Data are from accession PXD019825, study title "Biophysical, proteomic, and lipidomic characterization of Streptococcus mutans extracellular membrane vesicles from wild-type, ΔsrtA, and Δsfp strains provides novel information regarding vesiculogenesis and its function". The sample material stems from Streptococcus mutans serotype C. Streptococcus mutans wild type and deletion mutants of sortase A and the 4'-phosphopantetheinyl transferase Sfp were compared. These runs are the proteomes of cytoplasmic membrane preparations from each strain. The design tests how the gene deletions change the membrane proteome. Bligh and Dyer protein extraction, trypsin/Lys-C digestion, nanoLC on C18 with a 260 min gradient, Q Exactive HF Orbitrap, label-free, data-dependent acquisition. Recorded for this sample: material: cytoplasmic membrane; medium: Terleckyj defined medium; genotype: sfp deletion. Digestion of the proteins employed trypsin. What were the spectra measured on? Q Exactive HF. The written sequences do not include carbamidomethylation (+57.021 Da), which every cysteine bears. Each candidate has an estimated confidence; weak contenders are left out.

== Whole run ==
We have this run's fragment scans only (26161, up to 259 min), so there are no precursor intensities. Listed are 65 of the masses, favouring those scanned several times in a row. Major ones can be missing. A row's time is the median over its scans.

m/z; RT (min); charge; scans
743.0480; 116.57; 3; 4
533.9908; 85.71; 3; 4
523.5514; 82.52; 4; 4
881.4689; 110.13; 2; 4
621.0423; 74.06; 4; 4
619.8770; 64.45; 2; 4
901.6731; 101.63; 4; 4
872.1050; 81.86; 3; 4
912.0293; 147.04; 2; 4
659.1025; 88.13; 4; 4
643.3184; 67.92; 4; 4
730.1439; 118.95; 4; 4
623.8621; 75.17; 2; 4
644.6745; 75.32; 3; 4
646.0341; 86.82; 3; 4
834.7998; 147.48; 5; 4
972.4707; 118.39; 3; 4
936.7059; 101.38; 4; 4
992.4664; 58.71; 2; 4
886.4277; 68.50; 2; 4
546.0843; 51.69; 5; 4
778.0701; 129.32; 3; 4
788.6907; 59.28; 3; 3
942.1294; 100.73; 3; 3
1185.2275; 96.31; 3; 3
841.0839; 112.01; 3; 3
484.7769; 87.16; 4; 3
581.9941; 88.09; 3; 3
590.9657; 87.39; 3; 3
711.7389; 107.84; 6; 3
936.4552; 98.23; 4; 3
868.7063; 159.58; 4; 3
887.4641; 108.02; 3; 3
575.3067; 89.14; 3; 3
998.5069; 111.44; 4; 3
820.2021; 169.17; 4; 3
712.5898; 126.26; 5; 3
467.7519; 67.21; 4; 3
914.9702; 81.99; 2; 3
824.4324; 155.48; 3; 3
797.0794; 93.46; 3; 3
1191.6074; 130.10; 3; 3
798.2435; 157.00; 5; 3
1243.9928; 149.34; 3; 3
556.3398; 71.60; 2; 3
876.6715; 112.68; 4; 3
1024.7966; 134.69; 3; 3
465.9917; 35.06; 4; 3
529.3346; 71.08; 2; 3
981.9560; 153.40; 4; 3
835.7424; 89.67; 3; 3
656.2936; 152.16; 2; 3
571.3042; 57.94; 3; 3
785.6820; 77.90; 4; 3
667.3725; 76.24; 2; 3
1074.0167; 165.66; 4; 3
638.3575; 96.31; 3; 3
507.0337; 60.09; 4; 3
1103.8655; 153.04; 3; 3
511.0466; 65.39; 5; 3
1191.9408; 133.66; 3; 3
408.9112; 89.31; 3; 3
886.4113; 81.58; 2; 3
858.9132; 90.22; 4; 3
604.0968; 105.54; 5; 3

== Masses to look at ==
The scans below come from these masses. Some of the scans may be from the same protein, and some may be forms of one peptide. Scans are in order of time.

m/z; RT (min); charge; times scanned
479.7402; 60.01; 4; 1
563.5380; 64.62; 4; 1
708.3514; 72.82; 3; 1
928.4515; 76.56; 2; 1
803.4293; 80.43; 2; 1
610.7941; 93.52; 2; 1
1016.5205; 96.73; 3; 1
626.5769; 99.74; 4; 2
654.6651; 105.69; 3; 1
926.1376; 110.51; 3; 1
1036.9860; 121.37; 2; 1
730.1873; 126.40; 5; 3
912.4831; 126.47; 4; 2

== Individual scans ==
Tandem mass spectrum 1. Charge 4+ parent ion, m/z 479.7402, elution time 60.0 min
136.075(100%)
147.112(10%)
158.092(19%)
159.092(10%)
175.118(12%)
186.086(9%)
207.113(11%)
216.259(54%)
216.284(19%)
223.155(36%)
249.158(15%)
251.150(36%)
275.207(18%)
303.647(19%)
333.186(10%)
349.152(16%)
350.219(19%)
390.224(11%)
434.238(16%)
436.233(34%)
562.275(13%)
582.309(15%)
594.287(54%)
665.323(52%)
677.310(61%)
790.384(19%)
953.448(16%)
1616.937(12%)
Peptide matches: {"HIVEDALNAYIN[Deamidated]GDDKK": "98%"}
From: Phosphate-specific transport system accessory protein PhoU (phoU, A0AAX1K416)
Fragment annotation: imm Y = 136.075, y(1) = 147.112, internal-NA-CO = 158.092, internal-NA = 186.086, a(2) = 223.155, b(2) = 251.150, y(2) = 275.207, internal-NAY = 349.152, b(3) = 350.219, y(5) = 562.275, b(5) = 594.287, b(6) = 665.323, y(6) = 677.310, y(7) = 790.384, y(8) = 953.448

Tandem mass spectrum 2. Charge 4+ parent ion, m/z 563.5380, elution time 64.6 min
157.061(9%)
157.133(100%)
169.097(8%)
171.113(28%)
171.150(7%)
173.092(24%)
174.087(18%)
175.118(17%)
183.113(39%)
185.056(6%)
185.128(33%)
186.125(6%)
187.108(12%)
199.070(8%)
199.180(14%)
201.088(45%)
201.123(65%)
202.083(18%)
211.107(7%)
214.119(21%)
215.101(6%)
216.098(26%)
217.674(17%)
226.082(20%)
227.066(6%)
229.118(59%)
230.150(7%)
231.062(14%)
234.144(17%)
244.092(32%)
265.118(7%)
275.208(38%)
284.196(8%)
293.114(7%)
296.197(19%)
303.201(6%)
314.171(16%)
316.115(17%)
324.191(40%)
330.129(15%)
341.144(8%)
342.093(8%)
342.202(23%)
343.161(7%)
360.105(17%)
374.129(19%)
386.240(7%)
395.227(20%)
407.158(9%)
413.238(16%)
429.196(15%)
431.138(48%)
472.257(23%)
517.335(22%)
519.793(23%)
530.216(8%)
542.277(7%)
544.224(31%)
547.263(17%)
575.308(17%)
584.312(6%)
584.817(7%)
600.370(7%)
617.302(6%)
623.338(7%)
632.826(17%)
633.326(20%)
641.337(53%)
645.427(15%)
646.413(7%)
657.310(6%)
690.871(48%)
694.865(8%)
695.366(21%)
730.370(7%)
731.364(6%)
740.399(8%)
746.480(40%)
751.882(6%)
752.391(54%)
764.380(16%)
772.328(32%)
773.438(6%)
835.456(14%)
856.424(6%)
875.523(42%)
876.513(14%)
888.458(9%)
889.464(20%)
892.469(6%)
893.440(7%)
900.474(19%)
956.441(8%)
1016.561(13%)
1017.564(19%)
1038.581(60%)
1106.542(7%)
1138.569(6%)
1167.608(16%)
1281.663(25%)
Peptide matches: {"EVIAEDDVVNEYETKLEKK": "99%"}
From: Phosphate-specific transport system accessory protein PhoU (phoU, A0AAX1K416)
Fragment annotation: a(2) = 201.123, b(2)-H2O = 211.107, b(2) = 229.118, y(2) = 275.208, internal-VIA = 284.196, internal-IAE = 314.171, internal-AED = 316.115, b(3)-H2O = 324.191, internal-DDV = 330.129, internal-EDD-H2O = 342.093, b(3) = 342.202, internal-VNE = 343.161, internal-EDD = 360.105, y(3)-H2O = 386.240, b(4)-H2O = 395.227, internal-NEY = 407.158, b(4) = 413.238, internal-IAED = 429.196, internal-AEDD = 431.138, y(4) = 517.335, y(8)^2 = 519.793, b(5) = 542.277, y(9)-H2O^2 = 575.308, y(9)^2 = 584.312, y(9)^2 isotope = 584.817, y(10)-NH3^2 = 632.826, y(10)-NH3^2 isotope = 633.326, y(10)^2 = 641.337, y(5) = 645.427, b(6) = 657.310, y(11)^2 = 690.871, y(12)^2 = 740.399, y(6) = 746.480, b(7) = 772.328, y(7) = 875.523, y(8) = 1038.581, y(9) = 1167.608, y(10) = 1281.663

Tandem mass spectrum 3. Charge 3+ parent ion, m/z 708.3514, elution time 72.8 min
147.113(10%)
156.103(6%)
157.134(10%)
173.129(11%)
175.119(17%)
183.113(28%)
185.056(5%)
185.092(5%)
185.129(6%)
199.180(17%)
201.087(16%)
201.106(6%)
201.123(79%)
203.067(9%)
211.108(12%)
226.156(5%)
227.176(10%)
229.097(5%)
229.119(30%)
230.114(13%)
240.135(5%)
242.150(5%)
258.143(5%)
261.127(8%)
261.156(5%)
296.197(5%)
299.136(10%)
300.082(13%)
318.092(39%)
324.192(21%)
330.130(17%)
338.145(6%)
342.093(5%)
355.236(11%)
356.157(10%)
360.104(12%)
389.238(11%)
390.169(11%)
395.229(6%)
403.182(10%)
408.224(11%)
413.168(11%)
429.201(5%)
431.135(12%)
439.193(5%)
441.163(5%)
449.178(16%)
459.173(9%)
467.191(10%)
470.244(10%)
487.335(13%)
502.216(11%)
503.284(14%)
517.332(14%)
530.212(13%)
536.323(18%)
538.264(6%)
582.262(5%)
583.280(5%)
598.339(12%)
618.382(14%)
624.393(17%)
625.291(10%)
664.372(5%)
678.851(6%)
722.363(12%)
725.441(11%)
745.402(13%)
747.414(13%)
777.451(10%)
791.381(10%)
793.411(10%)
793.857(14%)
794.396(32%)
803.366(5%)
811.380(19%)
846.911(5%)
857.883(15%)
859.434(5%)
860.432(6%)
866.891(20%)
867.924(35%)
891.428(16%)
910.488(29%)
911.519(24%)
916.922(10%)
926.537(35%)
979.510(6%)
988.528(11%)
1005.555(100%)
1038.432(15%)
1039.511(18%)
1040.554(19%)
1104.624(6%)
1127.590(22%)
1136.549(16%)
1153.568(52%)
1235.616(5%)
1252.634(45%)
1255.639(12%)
Relative to scan 2, this peptide measures about 128.09 Da lighter. The peaks in common include that scan's b(2). Moved by the same mass: that scan's y(2) to 147.113 (y(1) here), y(4) to 389.238 (y(3) here), y(5) to 517.332 (y(4) here), y(6) to 618.382 (y(5) here), y(8) to 910.488 (y(7) here).
Peptide matches: {"EVIAEDDVVNEYETKLEK": "99%"}
From: Phosphate-specific transport system accessory protein PhoU (phoU, A0AAX1K416)
Fragment annotation: y(1) = 147.113, a(2) = 201.123, b(2)-H2O = 211.108, b(2) = 229.119, y(2)-H2O = 258.143, b(3)-H2O = 324.192, internal-DDV = 330.130, internal-EDD-H2O = 342.093, internal-EDD = 360.104, y(3) = 389.238, b(4)-H2O = 395.229, internal-EDDV = 459.173, y(4) = 517.332, y(5) = 618.382, y(6) = 747.414, y(13)^2 = 791.381, y(14)-H2O^2 = 846.911, b(15)^2 = 867.924, y(15)^2 = 891.428, y(7) = 910.488, y(8) = 1039.511, y(9)-NH3 = 1136.549, y(9) = 1153.568, y(10)-NH3 = 1235.616, y(10) = 1252.634
Likely also present: DSDIKSYNDIAGHSTQVVQGNTTVPMLQKFNK, 5+, precursor 707.96. Ions: b(2) = 203.067, y(2) = 261.156, b(3) = 318.092, y(3) = 408.224, y(5) = 664.372, y(8) = 1005.555, b(9) = 1038.432, y(9) = 1104.624

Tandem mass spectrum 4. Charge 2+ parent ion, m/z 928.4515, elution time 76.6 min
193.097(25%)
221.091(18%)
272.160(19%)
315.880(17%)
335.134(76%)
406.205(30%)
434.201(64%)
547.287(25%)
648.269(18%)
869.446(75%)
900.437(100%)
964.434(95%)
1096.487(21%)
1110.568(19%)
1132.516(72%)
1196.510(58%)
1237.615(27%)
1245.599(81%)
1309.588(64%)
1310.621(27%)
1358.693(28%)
Peptide matches: {"GYNVIITMPETM[Oxidation]SVER": "90%"}
From: Cysteine synthase (cysK, A0AAX1JZP6)
Fragment annotation: a(2) = 193.097, b(2) = 221.091, b(3) = 335.134, a(4) = 406.205, b(4) = 434.201, b(5) = 547.287, y(8)-CH4SO = 900.437, y(8) = 964.434, y(10) = 1196.510, y(11)-CH4SO = 1245.599, y(11) = 1309.588, y(12)-CH4SO = 1358.693

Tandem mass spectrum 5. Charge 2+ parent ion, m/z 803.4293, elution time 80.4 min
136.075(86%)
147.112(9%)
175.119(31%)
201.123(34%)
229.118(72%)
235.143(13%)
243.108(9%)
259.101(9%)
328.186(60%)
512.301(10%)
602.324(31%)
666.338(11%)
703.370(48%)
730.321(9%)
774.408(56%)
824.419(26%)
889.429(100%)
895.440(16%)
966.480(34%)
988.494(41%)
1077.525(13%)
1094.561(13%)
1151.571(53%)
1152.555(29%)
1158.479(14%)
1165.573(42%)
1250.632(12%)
Peptide matches: {"DLVLAQAAGTTSSMIK": "99%"}
From: Purine nucleoside phosphorylase DeoD-type (deoD, A0AAX1K441)
Fragment annotation: y(1) = 147.112, a(2) = 201.123, b(2) = 229.118, b(3) = 328.186, b(5) = 512.301, y(6) = 666.338, y(8) = 824.419, y(9) = 895.440, y(10) = 966.480, y(11)-NH3 = 1077.525, y(11) = 1094.561, y(12) = 1165.573

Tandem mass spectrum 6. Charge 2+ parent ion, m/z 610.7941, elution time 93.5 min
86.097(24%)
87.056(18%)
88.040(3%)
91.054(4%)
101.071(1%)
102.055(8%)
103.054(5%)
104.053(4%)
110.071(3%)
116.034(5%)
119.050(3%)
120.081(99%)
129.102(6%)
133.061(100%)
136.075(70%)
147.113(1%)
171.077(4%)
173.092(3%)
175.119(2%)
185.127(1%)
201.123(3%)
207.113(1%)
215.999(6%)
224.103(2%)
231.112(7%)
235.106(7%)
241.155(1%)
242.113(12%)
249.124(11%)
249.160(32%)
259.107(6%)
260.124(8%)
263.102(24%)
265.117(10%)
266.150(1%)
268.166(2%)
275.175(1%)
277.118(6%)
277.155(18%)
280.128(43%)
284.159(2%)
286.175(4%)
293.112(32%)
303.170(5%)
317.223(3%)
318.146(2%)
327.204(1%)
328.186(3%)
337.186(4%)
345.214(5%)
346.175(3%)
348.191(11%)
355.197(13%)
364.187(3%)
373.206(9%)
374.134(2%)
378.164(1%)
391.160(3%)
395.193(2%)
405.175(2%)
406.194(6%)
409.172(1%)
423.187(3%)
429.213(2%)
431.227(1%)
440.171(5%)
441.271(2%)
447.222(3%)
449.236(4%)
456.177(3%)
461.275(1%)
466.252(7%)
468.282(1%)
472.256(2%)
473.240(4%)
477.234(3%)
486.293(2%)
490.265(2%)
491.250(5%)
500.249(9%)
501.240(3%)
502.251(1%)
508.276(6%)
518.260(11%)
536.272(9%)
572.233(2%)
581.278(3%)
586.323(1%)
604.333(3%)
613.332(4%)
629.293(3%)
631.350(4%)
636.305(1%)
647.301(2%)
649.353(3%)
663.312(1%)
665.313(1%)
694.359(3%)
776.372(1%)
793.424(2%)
Peptide matches: {"YLSTALYEFN": "99%"}
From: Cysteine synthase (cysK, A0AAX1JZP6)
Fragment annotation: imm L/I = 86.097, imm N = 87.056, imm E = 102.055, y(1)-NH3 = 116.034, imm F = 120.081, y(1) = 133.061, imm Y = 136.075, internal-TA = 173.092, internal-AL = 185.127, internal-LS = 201.123, internal-STA-H2O = 242.113, internal-EF-CO = 249.124, a(2) = 249.160, internal-EF-H2O = 259.107, internal-STA = 260.124, y(2)-NH3 = 263.102, internal-YE-CO = 265.117, internal-TAL-H2O = 268.166, internal-EF = 277.118, b(2) = 277.155, y(2) = 280.128, internal-TAL = 286.175, internal-YE = 293.112, b(3)-H2O = 346.175, internal-ALY = 348.191, b(3) = 364.187, internal-LSTA = 373.206, y(3)-H2O = 391.160, internal-LYE = 406.194, y(3) = 409.172, b(4)-H2O = 447.222, internal-TALY = 449.236, internal-ALYE = 477.234, a(5) = 508.276, b(5)-H2O = 518.260, b(5) = 536.272, y(4) = 572.233, b(6)-H2O = 631.350, b(6) = 649.353

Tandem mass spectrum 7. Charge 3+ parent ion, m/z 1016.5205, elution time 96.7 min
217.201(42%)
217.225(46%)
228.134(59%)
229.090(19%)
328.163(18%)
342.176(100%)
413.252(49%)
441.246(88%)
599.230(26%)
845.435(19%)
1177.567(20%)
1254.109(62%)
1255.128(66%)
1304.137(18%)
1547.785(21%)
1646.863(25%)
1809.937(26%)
Peptide matches: {"LNNVVPEDAADVYVKLEAFNPGSSVKDR isolated at M+1": "90%"}
From: Cysteine synthase (cysK, A0AAX1JZP6)
Fragment annotation: b(2) = 228.134, internal-NN = 229.090, b(3) = 342.176, b(4) = 441.246, internal-PEDAAD = 599.230, y(8) = 845.435, y(11) = 1177.567, y(23)^2 = 1254.109, y(14) = 1547.785, y(15) = 1646.863, y(16) = 1809.937

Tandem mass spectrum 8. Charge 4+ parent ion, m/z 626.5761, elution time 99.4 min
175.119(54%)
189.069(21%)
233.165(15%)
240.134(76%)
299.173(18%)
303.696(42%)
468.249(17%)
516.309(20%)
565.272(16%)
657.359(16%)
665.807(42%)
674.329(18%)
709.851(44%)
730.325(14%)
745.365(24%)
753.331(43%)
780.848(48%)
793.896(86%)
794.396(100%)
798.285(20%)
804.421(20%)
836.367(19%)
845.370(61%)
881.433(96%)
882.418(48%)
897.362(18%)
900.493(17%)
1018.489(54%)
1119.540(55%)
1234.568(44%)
Peptide matches: {"IQGISTGFIPAALDTHSYDEVIR": "99%"}
From: Cysteine synthase (cysK, A0AAX1JZP6)
Fragment annotation: y(1) = 175.119, internal-PAA = 240.134, b(3) = 299.173, y(4) = 516.309, b(7) = 657.359, y(11)-NH3^2 = 665.807, y(11)^2 = 674.329, y(12)^2 = 709.851, y(13)^2 = 745.365, y(14)^2 = 793.896, y(6) = 794.396, b(8) = 804.421, y(7) = 881.433, b(9)-NH3 = 900.493, y(8) = 1018.489, y(9) = 1119.540, y(10) = 1234.568

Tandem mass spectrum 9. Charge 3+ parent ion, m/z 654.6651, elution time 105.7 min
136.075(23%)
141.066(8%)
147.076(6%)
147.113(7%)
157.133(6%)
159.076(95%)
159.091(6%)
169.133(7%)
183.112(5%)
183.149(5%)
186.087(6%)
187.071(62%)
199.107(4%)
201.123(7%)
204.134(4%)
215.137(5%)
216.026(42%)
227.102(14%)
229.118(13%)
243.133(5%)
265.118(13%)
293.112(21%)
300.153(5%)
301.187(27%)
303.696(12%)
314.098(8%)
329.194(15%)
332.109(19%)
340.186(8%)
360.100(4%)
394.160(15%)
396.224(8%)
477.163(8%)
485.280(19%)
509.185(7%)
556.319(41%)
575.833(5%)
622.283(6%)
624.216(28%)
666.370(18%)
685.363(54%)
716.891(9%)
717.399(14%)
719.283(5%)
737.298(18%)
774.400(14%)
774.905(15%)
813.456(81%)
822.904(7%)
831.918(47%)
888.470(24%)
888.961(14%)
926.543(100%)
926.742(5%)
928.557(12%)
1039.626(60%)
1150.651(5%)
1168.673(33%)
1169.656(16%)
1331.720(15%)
Peptide matches: {"DALDDTYEIIKEAGVGPR": "99%"}
From: Deoxyribonuclease (SMU_341, Q8DVW9)
Fragment annotation: imm Y = 136.075, a(2) = 159.076, b(2) = 187.071, internal-LD-CO = 201.123, internal-EI-CO = 215.137, internal-LD = 229.118, internal-EI = 243.133, internal-TY = 265.118, internal-YE = 293.112, b(3) = 300.153, internal-DDT-H2O = 314.098, y(3) = 329.194, internal-DDT = 332.109, internal-TYE = 394.160, y(5) = 485.280, internal-DTYE = 509.185, y(6) = 556.319, y(11)-H2O^2 = 575.833, y(12)^2 = 666.370, y(7) = 685.363, y(13)^2 = 716.891, y(13)^2 isotope = 717.399, y(14)^2 = 774.400, y(14)^2 isotope = 774.905, y(8) = 813.456, y(15)-H2O^2 = 822.904, y(15)^2 = 831.918, y(16)^2 = 888.470, y(9) = 926.543, y(10) = 1039.626, y(11)-H2O = 1150.651, y(11) = 1168.673, y(12) = 1331.720

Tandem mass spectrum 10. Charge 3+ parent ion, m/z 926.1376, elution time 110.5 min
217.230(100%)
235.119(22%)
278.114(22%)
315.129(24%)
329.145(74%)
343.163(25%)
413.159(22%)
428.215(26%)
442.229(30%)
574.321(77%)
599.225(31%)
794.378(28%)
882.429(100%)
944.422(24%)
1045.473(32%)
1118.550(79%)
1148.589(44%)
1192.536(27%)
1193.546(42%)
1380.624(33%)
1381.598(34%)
Peptide matches: {"LN[Deamidated]NVVPEDAADVYVKLEAFNPGSSVK": "40%", "LNN[Deamidated]VVPEDAADVYVKLEAFNPGSSVK": "20%", "anything else": "40%"}
From: Cysteine synthase (cysK, A0AAX1JZP6), if the peptide is right
Fragment annotation for the first candidate: internal-N[Deamidated]NV = 329.145, b(3) = 343.163, internal-N[Deamidated]NVV = 428.215, b(4) = 442.229, y(6) = 574.321, b(8) = 882.429, y(21)^2 = 1118.550, y(11) = 1148.589

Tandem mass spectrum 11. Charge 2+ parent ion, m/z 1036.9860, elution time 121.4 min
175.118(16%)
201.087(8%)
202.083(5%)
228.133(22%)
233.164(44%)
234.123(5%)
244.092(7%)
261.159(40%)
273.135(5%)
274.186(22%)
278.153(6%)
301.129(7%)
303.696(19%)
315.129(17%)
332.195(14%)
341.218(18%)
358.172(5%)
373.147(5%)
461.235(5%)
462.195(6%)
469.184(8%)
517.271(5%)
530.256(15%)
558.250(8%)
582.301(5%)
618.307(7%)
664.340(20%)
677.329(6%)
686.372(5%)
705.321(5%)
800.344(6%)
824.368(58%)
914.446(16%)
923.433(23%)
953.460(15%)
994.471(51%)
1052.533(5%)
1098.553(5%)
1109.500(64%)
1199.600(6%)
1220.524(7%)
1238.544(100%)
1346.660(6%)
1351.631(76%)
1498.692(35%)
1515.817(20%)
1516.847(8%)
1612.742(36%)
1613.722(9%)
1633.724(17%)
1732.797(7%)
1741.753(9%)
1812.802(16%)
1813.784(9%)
Peptide matches: {"FIAENFLEDAVCFNEVR": "99%"}
From: Purine nucleoside phosphorylase DeoD-type (deoD, A0AAX1K441)
Fragment annotation: y(1) = 175.118, internal-AE = 201.087, a(2) = 233.164, internal-EN = 244.092, b(2) = 261.159, y(2) = 274.186, internal-AEN = 315.129, b(3) = 332.195, b(4) = 461.235, internal-AENF = 462.195, y(4) = 517.271, b(5)-NH3 = 558.250, y(5) = 664.340, b(6)-NH3 = 705.321, y(6) = 824.368, y(7) = 923.433, y(8) = 994.471, y(9) = 1109.500, y(10)-H2O = 1220.524, y(10) = 1238.544, y(11) = 1351.631, y(12) = 1498.692, y(13) = 1612.742, y(15) = 1812.802

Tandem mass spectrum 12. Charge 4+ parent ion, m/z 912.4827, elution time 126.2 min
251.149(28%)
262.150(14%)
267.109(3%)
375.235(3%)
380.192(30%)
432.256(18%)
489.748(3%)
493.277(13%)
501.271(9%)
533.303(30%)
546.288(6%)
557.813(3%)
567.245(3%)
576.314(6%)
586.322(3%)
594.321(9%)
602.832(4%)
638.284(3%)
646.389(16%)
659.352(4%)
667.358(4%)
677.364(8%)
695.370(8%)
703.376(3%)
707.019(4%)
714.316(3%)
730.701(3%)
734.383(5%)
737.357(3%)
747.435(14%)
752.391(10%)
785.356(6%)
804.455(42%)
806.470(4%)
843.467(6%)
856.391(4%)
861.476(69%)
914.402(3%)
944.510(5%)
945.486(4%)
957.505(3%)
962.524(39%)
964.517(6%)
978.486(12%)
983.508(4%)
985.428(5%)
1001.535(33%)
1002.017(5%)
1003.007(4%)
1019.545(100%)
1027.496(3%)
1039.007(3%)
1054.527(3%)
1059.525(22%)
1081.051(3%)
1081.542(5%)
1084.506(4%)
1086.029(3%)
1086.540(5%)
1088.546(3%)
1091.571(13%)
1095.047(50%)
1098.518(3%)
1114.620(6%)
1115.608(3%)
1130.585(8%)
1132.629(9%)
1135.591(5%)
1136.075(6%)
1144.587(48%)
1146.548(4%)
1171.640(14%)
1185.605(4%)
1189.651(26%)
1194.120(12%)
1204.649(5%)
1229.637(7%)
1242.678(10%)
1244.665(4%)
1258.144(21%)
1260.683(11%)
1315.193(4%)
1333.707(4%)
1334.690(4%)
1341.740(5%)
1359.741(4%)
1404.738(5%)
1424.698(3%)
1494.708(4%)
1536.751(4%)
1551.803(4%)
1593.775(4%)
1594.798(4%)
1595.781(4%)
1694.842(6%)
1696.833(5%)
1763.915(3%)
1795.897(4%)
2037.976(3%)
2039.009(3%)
Peptide matches: {"IHELTTGPEILEAFGSHGLDAVVAGIGTGGTITGISR": "99%"}
From: Cysteine synthase (cysK, A0AAX1JZP6)
Fragment annotation: b(2) = 251.149, y(2) = 262.150, internal-HE = 267.109, y(3) = 375.235, b(3) = 380.192, y(4) = 432.256, b(9)^2 = 489.748, b(4) = 493.277, y(11)-H2O^2 = 501.271, y(5) = 533.303, b(10)^2 = 546.288, y(12)-H2O^2 = 557.813, b(5)-H2O = 576.314, y(13)-H2O^2 = 586.322, b(5) = 594.321, b(11)^2 = 602.832, y(6) = 646.389, b(12)^2 = 667.358, b(6)-H2O = 677.364, b(6) = 695.370, b(7)-H2O = 734.383, y(7) = 747.435, b(7) = 752.391, y(8) = 804.455, y(9)-H2O = 843.467, y(9) = 861.476, y(10)-H2O = 944.510, y(10) = 962.524, b(9) = 978.486, y(11)-H2O = 1001.535, b(19)^2 = 1002.017, y(11) = 1019.545, b(20)^2 = 1059.525, b(21)-H2O^2 = 1086.029, b(21)-H2O^2 isotope = 1086.540, b(10) = 1091.571, b(21)^2 = 1095.047, y(12)-H2O = 1114.620, y(12)-NH3 = 1115.608, y(12) = 1132.629, b(22)^2 = 1144.587, y(13)-H2O = 1171.640, y(13) = 1189.651, b(23)^2 = 1194.120, b(11) = 1204.649, b(24)^2 = 1229.637, y(14)-H2O = 1242.678, b(25)^2 = 1258.144, y(14) = 1260.683, b(12) = 1333.707, y(15)-H2O = 1341.740, b(13) = 1404.738, b(14) = 1551.803

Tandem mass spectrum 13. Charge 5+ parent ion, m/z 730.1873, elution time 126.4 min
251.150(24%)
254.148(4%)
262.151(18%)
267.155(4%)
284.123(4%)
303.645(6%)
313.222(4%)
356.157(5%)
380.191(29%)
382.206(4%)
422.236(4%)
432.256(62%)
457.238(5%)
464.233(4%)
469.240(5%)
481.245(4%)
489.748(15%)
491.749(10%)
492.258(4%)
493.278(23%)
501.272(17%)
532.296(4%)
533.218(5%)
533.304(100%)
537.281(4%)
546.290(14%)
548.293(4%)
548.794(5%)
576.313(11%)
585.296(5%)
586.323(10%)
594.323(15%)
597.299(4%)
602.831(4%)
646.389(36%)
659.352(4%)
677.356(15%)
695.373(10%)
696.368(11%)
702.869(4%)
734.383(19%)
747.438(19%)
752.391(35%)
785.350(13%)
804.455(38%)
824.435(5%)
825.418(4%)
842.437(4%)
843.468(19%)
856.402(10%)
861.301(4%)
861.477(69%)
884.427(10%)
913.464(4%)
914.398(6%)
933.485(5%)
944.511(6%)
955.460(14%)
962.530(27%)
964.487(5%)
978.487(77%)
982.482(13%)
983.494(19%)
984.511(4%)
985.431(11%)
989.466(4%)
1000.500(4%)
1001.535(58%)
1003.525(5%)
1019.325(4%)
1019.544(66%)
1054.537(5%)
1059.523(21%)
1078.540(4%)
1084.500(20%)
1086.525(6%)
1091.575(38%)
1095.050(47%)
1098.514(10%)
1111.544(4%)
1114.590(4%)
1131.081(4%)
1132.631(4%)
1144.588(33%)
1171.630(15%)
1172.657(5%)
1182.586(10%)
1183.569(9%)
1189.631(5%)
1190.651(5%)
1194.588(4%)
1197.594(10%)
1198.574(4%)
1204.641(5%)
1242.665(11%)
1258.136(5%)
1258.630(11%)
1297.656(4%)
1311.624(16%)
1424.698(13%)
The same neutral mass as scan 12, at another charge and at about the same time. The peaks in common include scan 12's y(5), y(6), y(7), y(8), y(9), y(10), y(11) and y(12).
Peptide matches: {"IHELTTGPEILEAFGSHGLDAVVAGIGTGGTITGISR": "99%"}
From: Cysteine synthase (cysK, A0AAX1JZP6)
Fragment annotation: b(2) = 251.150, y(2) = 262.151, y(5)^2 = 267.155, internal-GPE = 284.123, b(3) = 380.191, y(9)-H2O^2 = 422.236, y(4) = 432.256, b(9)^2 = 489.748, b(4) = 493.278, y(11)-H2O^2 = 501.272, y(5) = 533.304, b(10)-H2O^2 = 537.281, b(10)^2 = 546.290, b(5)-H2O = 576.313, y(13)-H2O^2 = 586.323, b(5) = 594.323, b(11)^2 = 602.831, y(6) = 646.389, b(6)-H2O = 677.356, b(6) = 695.373, b(13)^2 = 702.869, b(7)-H2O = 734.383, y(7) = 747.438, b(7) = 752.391, y(8) = 804.455, y(9)-H2O = 843.468, y(9) = 861.477, y(29)^3 = 933.485, y(10)-H2O = 944.511, y(10) = 962.530, b(9) = 978.487, y(11)-H2O = 1001.535, y(11) = 1019.544, b(20)^2 = 1059.523, b(10) = 1091.575, b(21)^2 = 1095.050, y(12) = 1132.631, b(22)^2 = 1144.588, y(13)-H2O = 1171.630, b(11) = 1204.641, y(14)-H2O = 1242.665, b(25)^2 = 1258.136, b(25)^2 isotope = 1258.630

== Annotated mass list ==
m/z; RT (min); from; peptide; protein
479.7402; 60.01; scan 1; HIVEDALNAYIN[Deamidated]GDDKK; phoU
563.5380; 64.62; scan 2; EVIAEDDVVNEYETKLEKK; phoU
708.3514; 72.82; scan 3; EVIAEDDVVNEYETKLEK; phoU
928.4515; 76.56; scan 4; GYNVIITMPETM[Oxidation]SVER; cysK
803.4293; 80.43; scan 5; DLVLAQAAGTTSSMIK; deoD
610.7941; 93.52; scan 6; YLSTALYEFN; cysK
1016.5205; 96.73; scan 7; LNNVVPEDAADVYVKLEAFNPGSSVKDR isolated at M+1; cysK
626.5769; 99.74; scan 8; IQGISTGFIPAALDTHSYDEVIR; cysK
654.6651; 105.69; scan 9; DALDDTYEIIKEAGVGPR; Deoxyribonuclease (Q8DVW9)
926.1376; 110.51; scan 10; LN[Deamidated]NVVPEDAADVYVKLEAFNPGSSVK (only a guess); cysK, if the peptide is right
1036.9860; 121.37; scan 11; FIAENFLEDAVCFNEVR; deoD
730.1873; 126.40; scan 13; IHELTTGPEILEAFGSHGLDAVVAGIGTGGTITGISR; cysK
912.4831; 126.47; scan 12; IHELTTGPEILEAFGSHGLDAVVAGIGTGGTITGISR; cysK

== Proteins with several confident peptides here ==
- Scans 1, 2 and 3: 3 peptides of Phosphate-specific transport system accessory protein PhoU (phoU, A0AAX1K416). These scans cover residues 45-63 and 130-146 of its 217 residues.
- Scans 4, 6, 7, 8, 12 and 13: 5 peptides of Cysteine synthase (cysK, A0AAX1JZP6). These scans cover residues 20-47, 88-103, 153-189, 221-243 and 299-308 of its 308 residues. Scan 10 may belong here too.
- Scans 5 and 11: 2 peptides of Purine nucleoside phosphorylase DeoD-type (deoD, A0AAX1K441). These scans cover residues 27-43 and 102-117 of its 234 residues.